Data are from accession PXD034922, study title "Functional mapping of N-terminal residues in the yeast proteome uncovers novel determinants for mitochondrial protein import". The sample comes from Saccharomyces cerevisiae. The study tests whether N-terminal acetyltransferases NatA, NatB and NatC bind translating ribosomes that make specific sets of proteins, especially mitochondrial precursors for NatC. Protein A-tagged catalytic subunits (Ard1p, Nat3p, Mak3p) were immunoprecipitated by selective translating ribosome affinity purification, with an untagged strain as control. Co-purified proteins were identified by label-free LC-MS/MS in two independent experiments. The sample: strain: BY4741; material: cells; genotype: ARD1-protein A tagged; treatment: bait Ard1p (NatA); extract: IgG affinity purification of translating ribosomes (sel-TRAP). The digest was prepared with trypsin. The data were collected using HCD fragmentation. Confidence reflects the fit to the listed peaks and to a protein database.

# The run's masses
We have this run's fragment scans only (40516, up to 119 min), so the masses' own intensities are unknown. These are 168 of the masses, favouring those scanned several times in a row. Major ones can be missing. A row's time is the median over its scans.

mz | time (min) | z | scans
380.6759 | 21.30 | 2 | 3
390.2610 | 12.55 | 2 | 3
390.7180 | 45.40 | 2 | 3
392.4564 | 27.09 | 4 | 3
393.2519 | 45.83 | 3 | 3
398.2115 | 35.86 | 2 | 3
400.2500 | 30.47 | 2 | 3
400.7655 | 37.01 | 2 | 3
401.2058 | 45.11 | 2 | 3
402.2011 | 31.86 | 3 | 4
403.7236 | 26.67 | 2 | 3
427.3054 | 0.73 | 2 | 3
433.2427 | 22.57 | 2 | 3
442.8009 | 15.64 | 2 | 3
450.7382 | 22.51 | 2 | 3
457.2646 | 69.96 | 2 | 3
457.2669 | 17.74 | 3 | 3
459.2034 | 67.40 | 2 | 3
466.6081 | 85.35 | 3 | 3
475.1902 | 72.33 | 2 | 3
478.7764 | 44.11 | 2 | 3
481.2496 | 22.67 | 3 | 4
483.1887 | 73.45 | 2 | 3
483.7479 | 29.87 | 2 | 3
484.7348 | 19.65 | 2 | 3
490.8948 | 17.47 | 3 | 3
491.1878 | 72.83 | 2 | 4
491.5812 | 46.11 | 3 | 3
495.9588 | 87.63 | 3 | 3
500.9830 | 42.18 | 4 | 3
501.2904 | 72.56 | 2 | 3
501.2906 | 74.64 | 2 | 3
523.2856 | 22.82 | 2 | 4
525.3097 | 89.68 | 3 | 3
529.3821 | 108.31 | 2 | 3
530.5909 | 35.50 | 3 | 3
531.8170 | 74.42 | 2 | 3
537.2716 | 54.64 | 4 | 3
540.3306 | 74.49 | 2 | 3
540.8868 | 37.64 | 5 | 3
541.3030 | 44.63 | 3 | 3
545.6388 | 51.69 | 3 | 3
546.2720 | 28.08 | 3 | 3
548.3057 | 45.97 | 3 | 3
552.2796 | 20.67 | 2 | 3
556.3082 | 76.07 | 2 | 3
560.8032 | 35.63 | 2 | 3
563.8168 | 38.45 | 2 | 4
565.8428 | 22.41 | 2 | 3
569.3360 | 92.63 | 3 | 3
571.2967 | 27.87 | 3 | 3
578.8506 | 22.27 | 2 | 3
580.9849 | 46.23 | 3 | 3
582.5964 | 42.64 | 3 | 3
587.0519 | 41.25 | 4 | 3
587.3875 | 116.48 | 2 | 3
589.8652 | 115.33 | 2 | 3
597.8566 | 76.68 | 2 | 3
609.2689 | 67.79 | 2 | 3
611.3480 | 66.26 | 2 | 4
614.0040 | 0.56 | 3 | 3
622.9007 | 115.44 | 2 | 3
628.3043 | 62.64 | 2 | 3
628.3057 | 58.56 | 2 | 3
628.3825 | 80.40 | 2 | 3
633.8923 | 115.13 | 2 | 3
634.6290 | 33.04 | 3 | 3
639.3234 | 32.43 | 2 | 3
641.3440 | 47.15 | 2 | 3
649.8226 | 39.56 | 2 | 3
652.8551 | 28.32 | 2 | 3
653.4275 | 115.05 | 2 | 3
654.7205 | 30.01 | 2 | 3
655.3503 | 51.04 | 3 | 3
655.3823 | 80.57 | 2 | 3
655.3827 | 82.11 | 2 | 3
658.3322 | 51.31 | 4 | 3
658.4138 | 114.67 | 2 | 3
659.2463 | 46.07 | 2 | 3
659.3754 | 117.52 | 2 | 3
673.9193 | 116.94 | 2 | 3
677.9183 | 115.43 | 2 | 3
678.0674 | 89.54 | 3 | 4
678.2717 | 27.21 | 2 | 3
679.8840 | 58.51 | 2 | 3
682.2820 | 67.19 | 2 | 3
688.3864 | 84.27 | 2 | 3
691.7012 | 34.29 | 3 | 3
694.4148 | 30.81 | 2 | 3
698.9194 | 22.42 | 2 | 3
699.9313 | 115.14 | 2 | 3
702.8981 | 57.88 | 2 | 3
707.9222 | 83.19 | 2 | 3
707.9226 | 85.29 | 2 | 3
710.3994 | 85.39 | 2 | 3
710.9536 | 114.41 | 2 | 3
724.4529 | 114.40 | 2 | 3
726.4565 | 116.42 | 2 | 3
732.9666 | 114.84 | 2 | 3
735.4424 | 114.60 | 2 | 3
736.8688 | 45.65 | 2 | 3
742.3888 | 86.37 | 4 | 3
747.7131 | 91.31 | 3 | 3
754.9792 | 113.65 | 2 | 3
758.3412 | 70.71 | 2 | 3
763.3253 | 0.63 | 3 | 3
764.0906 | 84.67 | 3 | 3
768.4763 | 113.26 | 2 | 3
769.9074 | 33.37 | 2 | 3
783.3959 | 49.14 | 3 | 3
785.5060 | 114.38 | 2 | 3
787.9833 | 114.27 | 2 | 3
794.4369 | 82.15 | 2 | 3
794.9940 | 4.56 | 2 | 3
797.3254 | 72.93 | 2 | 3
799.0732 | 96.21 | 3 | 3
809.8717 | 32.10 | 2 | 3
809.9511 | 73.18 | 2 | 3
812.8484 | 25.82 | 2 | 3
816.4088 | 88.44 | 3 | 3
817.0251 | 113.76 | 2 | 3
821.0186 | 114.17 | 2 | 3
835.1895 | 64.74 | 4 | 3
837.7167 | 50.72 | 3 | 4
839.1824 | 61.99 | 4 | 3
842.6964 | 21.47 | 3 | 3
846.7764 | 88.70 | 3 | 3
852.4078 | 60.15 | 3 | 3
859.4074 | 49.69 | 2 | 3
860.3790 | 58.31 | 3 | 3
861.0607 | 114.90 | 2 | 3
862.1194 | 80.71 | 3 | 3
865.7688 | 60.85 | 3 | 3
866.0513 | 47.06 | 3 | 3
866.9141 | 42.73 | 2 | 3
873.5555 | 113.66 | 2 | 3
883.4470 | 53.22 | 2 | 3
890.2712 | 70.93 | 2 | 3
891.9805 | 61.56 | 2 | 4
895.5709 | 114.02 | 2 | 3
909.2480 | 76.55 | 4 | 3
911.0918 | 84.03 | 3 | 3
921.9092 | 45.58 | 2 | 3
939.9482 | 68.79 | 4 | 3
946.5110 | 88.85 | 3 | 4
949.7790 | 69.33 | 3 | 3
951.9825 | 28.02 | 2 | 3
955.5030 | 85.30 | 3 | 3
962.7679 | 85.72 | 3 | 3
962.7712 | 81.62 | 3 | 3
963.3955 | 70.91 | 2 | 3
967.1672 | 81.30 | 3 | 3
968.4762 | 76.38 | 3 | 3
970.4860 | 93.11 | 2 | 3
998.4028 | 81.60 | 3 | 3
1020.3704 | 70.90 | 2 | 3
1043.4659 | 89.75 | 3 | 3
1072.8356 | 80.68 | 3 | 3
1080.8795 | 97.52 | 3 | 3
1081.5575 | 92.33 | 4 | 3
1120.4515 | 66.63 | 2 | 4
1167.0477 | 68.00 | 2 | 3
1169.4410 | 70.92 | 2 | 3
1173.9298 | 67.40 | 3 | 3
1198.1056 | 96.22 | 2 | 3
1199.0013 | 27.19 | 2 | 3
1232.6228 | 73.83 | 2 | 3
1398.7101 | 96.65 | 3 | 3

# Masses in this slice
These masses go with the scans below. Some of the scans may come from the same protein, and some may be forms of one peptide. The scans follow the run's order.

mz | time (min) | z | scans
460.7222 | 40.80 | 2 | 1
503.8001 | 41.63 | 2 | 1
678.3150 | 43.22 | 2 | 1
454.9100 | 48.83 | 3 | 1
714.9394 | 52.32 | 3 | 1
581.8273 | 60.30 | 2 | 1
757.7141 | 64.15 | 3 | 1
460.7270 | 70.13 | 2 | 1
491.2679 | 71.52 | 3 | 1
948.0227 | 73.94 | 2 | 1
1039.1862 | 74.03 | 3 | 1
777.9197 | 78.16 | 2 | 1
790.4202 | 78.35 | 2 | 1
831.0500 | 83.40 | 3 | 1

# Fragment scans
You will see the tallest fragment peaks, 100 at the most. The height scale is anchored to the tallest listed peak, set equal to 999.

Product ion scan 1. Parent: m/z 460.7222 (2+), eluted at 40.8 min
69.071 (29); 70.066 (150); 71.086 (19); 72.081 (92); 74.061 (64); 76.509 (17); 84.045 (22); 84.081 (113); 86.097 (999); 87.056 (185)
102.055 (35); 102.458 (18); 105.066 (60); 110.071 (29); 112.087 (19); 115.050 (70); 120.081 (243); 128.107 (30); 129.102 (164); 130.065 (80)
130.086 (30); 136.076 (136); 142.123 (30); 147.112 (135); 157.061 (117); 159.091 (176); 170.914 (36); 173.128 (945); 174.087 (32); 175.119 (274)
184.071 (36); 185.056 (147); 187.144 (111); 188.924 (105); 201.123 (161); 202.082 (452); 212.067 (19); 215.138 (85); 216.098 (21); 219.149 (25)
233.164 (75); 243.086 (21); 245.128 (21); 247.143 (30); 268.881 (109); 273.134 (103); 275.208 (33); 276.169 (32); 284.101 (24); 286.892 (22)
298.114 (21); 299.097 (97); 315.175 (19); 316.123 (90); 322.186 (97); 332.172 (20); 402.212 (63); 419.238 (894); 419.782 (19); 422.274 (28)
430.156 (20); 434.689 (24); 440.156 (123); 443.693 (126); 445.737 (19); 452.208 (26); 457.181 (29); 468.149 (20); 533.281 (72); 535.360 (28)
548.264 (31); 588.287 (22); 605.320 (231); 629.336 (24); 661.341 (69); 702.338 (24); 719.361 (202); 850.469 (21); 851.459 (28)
Assignment: SNNWPFR
Probability: 0.99
Fragment assignments: 419.238 [y3] | 202.082 [b2] | 175.119 [y1] | 120.081 [immonium F] | 605.320 [y4] | 719.361 [y5] | 87.056 [immonium N] | 159.091 [immonium W] | 70.066 [immonium P] | 185.056 [b2-NH3] | 322.186 [y2] | 299.097 [b3-NH3] | 316.123 [b3] | 402.212 [y3-NH3] | 184.071 [b2-H2O] | 174.087 [a2] | 452.208 [prec-NH3++] | 702.338 [y5-NH3] | 588.287 [y4-NH3] | 298.114 [b3-H2O] | 112.087 [immonium R-NH3]

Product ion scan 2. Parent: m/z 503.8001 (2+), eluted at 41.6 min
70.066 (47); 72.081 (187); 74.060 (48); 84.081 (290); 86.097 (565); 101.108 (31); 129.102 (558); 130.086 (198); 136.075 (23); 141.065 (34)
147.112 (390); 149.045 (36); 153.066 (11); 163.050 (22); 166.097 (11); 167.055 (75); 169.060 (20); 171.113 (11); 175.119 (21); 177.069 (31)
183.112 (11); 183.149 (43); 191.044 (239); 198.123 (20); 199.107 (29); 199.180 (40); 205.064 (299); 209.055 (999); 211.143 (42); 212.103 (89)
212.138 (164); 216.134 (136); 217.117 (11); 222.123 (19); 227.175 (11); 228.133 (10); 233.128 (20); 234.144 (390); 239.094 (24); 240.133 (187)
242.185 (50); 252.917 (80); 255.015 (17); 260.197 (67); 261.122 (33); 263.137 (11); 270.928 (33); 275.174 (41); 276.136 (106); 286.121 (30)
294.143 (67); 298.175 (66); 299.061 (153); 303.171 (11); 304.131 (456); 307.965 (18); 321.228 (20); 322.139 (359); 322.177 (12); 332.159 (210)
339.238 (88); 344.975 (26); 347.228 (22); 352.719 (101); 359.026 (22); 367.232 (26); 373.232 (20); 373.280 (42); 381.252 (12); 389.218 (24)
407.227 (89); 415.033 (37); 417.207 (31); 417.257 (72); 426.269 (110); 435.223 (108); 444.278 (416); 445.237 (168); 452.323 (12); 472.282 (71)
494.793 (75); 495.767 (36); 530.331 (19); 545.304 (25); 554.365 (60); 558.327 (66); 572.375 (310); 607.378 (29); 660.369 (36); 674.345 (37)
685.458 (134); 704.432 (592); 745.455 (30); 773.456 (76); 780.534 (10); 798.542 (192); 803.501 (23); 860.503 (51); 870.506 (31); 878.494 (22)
Assignment: KAFLEASIK
Probability: 0.90
Fragment assignments: 86.097 [immonium L/I] | 129.102 [y1-H2O] | 147.112 [y1] | 84.081 [immonium K-NH3] | 130.086 [y1-NH3] | 494.793 [prec-H2O++] | 260.197 [y2] | 242.185 [y2-H2O] | 660.369 [b6] | 101.108 [a1] | 878.494 [y8] | 347.228 [y3] | 322.177 [b6-NH3++] | 183.112 [b2-NH3]

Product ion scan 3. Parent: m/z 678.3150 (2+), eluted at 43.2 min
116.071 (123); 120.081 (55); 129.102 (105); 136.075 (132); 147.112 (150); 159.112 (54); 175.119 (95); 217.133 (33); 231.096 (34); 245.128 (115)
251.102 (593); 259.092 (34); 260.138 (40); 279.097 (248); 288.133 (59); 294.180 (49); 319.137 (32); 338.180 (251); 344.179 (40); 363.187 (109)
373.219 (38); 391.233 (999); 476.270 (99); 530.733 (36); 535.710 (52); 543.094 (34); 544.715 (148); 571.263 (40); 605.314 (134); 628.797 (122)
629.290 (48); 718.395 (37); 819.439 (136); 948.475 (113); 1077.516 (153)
Assignment: DYEETIEISEK
Probability: 0.99
Fragment assignments: 251.102 [a2] | 279.097 [b2] | 1077.516 [y9] | 147.112 [y1] | 819.439 [y7] | 605.314 [y5] | 136.075 [immonium Y] | 948.475 [y8] | 363.187 [y3] | 129.102 [y1-H2O] | 476.270 [y4] | 344.179 [int(ETI)] | 718.395 [y6] | 231.096 [int(ET)] | 259.092 [int(EE)]

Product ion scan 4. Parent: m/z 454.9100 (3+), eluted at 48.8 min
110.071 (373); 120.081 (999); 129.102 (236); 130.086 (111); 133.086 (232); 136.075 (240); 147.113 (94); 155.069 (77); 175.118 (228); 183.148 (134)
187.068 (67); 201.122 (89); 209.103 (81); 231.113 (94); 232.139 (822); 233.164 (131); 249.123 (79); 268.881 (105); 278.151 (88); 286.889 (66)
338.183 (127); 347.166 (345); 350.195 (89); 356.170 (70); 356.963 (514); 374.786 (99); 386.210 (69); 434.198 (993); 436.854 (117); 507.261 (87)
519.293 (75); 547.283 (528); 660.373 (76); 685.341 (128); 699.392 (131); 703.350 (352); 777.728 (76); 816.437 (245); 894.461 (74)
Assignment: LFAHSFILSN[Deamidated]GR
Probability: 0.99
Fragment assignments: 120.081 [immonium F] | 434.198 [y4] | 232.139 [y2] | 547.283 [y5] | 110.071 [immonium H] | 703.350 [b6] | 347.166 [y3] | 816.437 [b7] | 175.118 [y1] | 233.164 [a2] | 685.341 [b6-H2O] | 201.122 [int(LS)] | 507.261 [y9-H2O++] | 209.103 [int(AH)] | 660.373 [y6] | 894.461 [y8] | 356.170 [int(FAH)]

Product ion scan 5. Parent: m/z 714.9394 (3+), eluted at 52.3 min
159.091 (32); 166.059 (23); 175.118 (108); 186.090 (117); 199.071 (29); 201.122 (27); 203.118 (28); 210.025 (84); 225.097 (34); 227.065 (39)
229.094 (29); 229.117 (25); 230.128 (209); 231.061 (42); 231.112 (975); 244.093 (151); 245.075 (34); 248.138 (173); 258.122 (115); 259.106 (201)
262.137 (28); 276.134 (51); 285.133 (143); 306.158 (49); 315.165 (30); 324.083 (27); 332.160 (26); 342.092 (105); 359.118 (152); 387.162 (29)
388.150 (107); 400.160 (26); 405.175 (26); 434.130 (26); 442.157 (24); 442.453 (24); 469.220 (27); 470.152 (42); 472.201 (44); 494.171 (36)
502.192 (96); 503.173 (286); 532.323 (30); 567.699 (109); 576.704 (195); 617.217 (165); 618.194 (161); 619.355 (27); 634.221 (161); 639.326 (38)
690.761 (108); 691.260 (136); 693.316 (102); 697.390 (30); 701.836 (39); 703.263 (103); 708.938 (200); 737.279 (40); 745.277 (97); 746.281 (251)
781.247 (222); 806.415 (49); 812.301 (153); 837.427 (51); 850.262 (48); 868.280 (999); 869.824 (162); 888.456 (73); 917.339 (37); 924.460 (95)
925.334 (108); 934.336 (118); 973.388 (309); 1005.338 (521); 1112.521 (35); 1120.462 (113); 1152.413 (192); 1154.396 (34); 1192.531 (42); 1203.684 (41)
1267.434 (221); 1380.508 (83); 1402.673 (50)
Assignment: none found

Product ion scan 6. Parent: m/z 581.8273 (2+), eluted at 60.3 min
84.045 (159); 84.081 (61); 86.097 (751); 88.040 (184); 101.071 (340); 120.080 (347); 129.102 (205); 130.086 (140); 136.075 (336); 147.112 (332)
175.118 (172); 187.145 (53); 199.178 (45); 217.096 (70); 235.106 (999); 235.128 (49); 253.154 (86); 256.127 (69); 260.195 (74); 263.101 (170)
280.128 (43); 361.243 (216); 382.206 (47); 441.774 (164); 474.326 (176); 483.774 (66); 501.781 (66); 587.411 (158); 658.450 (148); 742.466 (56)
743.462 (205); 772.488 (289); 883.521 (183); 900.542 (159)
Assignment: DFQNALLTIK
Probability: 0.99
Fragment assignments: 235.106 [a2] | 86.097 [immonium L/I] | 120.080 [immonium F] | 101.071 [immonium Q] | 147.112 [y1] | 772.488 [y7] | 361.243 [y3] | 129.102 [y1-H2O] | 88.040 [a1] | 883.521 [y8-NH3] | 474.326 [y4] | 263.101 [b2] | 441.774 [y8-H2O++] | 84.045 [immonium Q-NH3] | 900.542 [y8] | 587.411 [y5] | 658.450 [y6] | 130.086 [y1-NH3] | 260.195 [y2] | 84.081 [immonium K-NH3]

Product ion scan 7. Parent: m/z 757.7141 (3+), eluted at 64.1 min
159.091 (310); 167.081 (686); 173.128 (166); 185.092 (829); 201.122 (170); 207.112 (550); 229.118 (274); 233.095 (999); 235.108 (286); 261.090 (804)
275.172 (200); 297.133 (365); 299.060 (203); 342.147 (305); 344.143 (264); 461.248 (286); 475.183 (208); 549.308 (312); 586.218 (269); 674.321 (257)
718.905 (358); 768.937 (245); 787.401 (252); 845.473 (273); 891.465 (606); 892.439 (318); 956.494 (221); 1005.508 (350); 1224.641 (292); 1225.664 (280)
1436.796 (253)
Assignment: EMVEDMVLVNHQSLLAWQK at M+1
Probability: 0.90
Fragment assignments: 233.095 [a2] | 261.090 [b2] | 891.465 [y15++] | 718.905 [y12++] | 1005.508 [y17++] | 159.091 [immonium W] | 342.147 [b3-H2O] | 1224.641 [y10] | 461.248 [y3] | 229.118 [int(VE)] | 845.473 [y7] | 586.218 [b5-H2O] | 344.143 [int(VED)] | 1436.796 [y12] | 475.183 [int(MVED)] | 275.172 [y2] | 201.122 [int(SL)] | 173.128 [int(SL-CO)]

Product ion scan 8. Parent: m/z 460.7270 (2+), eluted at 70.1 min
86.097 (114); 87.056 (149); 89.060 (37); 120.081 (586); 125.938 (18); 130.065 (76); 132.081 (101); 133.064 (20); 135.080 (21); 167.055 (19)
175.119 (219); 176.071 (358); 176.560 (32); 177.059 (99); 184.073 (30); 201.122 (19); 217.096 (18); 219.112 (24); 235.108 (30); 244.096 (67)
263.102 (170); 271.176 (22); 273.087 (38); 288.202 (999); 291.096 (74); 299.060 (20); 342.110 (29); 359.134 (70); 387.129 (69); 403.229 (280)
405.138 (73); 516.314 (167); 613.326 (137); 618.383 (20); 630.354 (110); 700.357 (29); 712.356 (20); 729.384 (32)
Assignment: unidentified

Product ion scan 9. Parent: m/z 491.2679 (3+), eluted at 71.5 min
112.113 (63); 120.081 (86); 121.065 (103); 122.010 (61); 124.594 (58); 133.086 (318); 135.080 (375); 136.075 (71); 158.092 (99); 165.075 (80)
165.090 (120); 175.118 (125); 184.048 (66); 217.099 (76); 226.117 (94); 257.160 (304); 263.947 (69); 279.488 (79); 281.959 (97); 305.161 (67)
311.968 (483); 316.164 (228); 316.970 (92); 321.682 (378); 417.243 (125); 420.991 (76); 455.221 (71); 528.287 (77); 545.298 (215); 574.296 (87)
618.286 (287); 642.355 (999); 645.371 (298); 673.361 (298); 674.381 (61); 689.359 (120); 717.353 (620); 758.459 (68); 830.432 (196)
Assignment: GTRLDVGDLEAGLR
Probability: 0.90
Fragment assignments: 642.355 [b6] | 321.682 [b6++] | 545.298 [y5] | 830.432 [y8] | 175.118 [y1] | 158.092 [b3++]

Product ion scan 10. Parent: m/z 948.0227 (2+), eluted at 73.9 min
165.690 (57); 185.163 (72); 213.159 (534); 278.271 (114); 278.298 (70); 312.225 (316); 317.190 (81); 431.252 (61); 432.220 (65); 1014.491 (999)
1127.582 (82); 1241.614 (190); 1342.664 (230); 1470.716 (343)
Assignment: VLVLGATNLPWAIDDAAR
Probability: 0.99
Fragment assignments: 1014.491 [y9] | 213.159 [b2] | 1470.716 [y14] | 312.225 [b3] | 1342.664 [y12] | 1241.614 [y11] | 1127.582 [y10] | 317.190 [y3] | 185.163 [a2] | 432.220 [y4]

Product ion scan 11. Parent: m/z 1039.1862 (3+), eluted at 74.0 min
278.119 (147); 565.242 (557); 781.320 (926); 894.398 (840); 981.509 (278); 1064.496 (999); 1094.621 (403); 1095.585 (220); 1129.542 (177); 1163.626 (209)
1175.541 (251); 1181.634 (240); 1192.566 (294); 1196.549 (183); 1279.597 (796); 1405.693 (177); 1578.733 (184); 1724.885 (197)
Assignment: IHLGLGNFELSIENADLSQGIISESSDEK
Probability: 0.90
Fragment assignments: 1064.496 [y10] | 781.320 [y7] | 894.398 [y8] | 1279.597 [y12] | 565.242 [y5] | 1192.566 [y11] | 981.509 [b9] | 1175.541 [y11-NH3] | 1181.634 [b11] | 1163.626 [b11-H2O] | 1578.733 [y15]

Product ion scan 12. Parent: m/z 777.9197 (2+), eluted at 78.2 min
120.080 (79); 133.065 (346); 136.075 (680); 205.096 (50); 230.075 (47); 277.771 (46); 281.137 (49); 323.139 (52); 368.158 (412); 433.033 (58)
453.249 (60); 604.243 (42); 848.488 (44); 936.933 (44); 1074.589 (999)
Assignment: FGYIPESFVNLLR
Probability: 0.90
Fragment assignments: 1074.589 [y9] | 136.075 [immonium Y] | 368.158 [b3] | 120.080 [immonium F] | 205.096 [b2] | 848.488 [y7]

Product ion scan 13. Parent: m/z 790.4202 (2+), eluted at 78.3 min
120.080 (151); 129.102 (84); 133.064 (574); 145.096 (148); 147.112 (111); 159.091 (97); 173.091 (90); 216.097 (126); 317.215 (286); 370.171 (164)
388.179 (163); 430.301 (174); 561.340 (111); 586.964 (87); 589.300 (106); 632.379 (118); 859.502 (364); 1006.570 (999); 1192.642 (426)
Assignment: ATNTWFNLAMLGLK
Probability: 0.99
Fragment assignments: 1006.570 [y9] | 1192.642 [y10] | 859.502 [y8] | 317.215 [y3] | 430.301 [y4] | 370.171 [b4-H2O] | 388.179 [b4] | 120.080 [immonium F] | 145.096 [a2] | 216.097 [int(TN)] | 632.379 [y6] | 147.112 [y1] | 561.340 [y5] | 159.091 [immonium W] | 173.091 [b2] | 129.102 [y1-H2O]

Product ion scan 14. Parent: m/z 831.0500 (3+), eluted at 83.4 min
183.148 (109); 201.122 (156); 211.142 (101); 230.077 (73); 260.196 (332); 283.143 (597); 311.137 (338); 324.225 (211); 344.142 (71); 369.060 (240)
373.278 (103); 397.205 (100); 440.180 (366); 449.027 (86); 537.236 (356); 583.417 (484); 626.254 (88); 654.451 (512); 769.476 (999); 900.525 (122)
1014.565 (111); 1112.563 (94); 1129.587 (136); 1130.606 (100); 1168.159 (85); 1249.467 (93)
Assignment: YFEWTDYEDLDNMDAPLIIK
Probability: 0.99
Fragment assignments: 769.476 [y7] | 283.143 [a2] | 654.451 [y6] | 583.417 [y5] | 440.180 [b3] | 311.137 [b2] | 260.196 [y2] | 324.225 [int(PLI)] | 1129.587 [y10] | 900.525 [y8] | 1014.565 [y9] | 183.148 [int(PL-CO)] | 373.278 [y3] | 211.142 [int(PL)] | 397.205 [int(DAPL)] | 1112.563 [y10-NH3] | 1249.467 [b9] | 626.254 [b4] | 230.077 [int(DN)] | 344.142 [int(DLD)]

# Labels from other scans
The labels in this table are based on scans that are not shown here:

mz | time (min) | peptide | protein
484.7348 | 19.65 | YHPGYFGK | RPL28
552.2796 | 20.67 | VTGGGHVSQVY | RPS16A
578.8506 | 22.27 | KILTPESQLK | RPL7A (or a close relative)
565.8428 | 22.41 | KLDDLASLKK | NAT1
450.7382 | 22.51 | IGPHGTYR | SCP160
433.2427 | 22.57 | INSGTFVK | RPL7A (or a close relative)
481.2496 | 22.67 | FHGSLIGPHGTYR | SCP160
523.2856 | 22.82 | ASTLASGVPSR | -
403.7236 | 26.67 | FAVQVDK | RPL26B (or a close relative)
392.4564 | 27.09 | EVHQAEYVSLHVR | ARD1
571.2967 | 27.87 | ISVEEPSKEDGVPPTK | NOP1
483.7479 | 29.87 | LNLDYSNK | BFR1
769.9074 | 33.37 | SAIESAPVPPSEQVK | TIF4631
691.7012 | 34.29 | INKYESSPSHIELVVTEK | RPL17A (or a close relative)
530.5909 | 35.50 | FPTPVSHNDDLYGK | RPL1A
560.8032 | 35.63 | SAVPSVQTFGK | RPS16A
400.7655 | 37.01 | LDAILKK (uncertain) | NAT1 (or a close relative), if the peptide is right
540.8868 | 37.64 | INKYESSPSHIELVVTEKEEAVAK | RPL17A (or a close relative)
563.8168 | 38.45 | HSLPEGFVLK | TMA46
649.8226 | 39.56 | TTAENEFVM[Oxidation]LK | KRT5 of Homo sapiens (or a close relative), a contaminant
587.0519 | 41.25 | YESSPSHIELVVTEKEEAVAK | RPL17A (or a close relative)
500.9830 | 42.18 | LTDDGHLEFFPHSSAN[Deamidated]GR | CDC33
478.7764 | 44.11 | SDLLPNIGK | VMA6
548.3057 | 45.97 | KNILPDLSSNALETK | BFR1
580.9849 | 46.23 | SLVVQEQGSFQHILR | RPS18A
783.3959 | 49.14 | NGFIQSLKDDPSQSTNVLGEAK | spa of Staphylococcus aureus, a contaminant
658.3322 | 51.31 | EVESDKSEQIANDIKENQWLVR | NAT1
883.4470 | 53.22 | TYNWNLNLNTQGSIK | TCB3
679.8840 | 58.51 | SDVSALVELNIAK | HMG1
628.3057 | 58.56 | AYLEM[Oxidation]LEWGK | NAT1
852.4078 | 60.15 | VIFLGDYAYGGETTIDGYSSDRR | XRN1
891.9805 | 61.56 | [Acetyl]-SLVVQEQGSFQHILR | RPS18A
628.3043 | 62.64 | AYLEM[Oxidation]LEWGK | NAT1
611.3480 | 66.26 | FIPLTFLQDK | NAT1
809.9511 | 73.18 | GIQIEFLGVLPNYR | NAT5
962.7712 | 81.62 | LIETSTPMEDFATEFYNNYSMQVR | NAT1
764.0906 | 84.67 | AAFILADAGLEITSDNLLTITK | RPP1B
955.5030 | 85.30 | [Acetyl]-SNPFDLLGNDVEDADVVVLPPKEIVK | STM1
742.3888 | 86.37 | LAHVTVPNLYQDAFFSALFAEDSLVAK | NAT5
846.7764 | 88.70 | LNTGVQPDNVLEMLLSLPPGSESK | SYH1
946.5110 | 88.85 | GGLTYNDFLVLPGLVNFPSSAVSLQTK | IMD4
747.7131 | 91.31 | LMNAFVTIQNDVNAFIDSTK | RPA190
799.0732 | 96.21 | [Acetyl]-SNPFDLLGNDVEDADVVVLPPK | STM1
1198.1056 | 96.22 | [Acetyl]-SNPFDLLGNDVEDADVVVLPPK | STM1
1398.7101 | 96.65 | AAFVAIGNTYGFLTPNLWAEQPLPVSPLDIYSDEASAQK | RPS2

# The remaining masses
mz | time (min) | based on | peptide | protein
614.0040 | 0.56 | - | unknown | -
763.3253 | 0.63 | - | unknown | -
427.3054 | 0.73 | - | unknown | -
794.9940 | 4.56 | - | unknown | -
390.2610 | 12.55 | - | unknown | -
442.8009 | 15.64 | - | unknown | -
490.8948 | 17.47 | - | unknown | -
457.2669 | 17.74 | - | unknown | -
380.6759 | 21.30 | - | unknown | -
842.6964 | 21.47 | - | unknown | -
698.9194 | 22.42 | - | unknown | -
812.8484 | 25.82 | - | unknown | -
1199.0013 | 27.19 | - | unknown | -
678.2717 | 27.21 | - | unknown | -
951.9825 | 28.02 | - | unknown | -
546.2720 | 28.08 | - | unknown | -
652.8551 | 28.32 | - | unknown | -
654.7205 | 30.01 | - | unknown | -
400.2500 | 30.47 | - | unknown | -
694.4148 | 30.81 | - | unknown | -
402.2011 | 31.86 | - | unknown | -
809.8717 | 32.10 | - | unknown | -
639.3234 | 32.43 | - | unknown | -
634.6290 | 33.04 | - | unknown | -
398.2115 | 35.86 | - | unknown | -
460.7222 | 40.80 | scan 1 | SNNWPFR | SKI3
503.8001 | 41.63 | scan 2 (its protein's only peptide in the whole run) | KAFLEASIK | ICL2 (rests on one peptide)
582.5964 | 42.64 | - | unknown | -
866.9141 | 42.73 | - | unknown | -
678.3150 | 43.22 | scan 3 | DYEETIEISEK | SKI3
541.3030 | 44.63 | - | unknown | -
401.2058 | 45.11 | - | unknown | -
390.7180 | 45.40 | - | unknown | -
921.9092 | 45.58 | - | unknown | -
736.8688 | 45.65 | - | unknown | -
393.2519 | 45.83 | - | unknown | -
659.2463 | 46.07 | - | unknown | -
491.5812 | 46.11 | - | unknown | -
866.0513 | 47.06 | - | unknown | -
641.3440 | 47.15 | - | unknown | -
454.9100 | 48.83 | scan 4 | LFAHSFILSN[Deamidated]GR | SKI3
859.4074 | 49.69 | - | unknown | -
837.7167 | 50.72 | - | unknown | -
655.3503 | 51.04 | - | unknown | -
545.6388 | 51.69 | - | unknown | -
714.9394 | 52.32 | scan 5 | unknown | -
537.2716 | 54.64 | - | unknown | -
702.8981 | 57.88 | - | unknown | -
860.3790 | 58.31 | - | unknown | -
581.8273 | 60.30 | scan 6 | DFQNALLTIK | YTA6
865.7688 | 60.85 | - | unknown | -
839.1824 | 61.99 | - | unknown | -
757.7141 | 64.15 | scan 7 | EMVEDMVLVNHQSLLAWQK at M+1 | SKI3
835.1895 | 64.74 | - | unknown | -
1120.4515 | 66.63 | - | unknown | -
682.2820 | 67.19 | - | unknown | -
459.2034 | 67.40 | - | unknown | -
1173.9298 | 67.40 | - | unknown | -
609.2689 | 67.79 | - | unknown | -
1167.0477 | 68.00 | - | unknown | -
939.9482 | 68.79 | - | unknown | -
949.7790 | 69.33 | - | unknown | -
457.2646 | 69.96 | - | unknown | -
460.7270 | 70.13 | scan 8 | unknown | -
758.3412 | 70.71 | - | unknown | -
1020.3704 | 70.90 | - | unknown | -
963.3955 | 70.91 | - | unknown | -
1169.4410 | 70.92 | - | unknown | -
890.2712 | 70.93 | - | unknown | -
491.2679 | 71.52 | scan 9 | GTRLDVGDLEAGLR | IMG1
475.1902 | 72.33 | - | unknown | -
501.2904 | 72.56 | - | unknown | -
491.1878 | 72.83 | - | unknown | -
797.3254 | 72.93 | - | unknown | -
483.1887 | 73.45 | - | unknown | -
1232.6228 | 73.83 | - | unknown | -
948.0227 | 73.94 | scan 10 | VLVLGATNLPWAIDDAAR | YTA6
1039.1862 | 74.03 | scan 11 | IHLGLGNFELSIENADLSQGIISESSDEK | SKI3
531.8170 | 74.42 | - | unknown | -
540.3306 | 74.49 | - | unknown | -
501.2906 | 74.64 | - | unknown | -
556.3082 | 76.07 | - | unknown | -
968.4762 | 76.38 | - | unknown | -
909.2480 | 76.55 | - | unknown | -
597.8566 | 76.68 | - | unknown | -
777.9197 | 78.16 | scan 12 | FGYIPESFVNLLR | RIX1
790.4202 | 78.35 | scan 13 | ATNTWFNLAMLGLK | SKI3
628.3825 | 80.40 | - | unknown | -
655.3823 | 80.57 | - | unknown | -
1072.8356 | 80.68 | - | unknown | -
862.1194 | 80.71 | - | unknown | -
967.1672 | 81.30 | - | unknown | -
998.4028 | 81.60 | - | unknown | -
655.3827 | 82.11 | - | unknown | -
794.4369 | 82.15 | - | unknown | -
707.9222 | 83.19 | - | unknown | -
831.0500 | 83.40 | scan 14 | YFEWTDYEDLDNMDAPLIIK | SKI3
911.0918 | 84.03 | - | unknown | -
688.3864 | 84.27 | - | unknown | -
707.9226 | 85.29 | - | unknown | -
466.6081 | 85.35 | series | probably a PEG-type polymer or detergent, in a series with steps of C2H4O | -
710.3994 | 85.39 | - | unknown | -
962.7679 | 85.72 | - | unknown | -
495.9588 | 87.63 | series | probably a PEG-type polymer or detergent, in a series with steps of C2H4O | -
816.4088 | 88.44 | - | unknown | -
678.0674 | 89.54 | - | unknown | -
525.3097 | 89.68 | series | probably a PEG-type polymer or detergent, in a series with steps of C2H4O | -
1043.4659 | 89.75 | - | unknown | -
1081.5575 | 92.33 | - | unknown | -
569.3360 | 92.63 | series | probably a PEG-type polymer or detergent, in a series with steps of C2H4O | -
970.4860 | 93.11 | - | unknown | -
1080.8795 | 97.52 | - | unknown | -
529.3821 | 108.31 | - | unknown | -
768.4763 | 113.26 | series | probably a PEG-type polymer or detergent, in a series with steps of C2H4O | -
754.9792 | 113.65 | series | probably a PEG-type polymer or detergent, in a series with steps of C2H4O | -
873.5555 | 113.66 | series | probably a PEG-type polymer or detergent, in a series with steps of C2H4O | -
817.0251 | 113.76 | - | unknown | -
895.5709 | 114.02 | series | probably a PEG-type polymer or detergent, in a series with steps of C2H4O | -
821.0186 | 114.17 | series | probably a PEG-type polymer or detergent, in a series with steps of C2H4O | -
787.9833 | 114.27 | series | probably a PEG-type polymer or detergent, in a series with steps of C2H4O | -
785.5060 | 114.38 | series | probably a PEG-type polymer or detergent, in a series with steps of C2H4O | -
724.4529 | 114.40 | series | probably a PEG-type polymer or detergent, in a series with steps of C2H4O | -
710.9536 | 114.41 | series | probably a PEG-type polymer or detergent, in a series with steps of C2H4O | -
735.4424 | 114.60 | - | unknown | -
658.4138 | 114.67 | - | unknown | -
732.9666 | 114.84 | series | probably a PEG-type polymer or detergent, in a series with steps of C2H4O | -
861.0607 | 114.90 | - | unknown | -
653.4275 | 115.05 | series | probably a PEG-type polymer or detergent, in a series with steps of C2H4O | -
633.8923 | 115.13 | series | probably a PEG-type polymer or detergent, in a series with steps of C2H4O | -
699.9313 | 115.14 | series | probably a PEG-type polymer or detergent, in a series with steps of C2H4O | -
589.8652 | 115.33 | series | probably a PEG-type polymer or detergent, in a series with steps of C2H4O | -
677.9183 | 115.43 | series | probably a PEG-type polymer or detergent, in a series with steps of C2H4O | -
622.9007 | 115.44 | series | probably a PEG-type polymer or detergent, in a series with steps of C2H4O | -
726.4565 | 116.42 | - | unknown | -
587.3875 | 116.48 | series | probably a PEG-type polymer or detergent, in a series with steps of C2H4O | -
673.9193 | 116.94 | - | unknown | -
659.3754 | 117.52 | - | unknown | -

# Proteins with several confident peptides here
- Scans 1, 3, 4, 7, 11, 13 and 14: 7 peptides of Superkiller protein 3 (SKI3, P17883). These scans cover residues 19-29, 269-307, 700-706, 1018-1031, 1075-1086 and 1192-1220 of its 1432 residues.
- Scans 6 and 10: 2 peptides of Probable 26S proteasome subunit YTA6 (YTA6, P40328). These scans cover residues 619-636 and 722-731 of its 754 residues.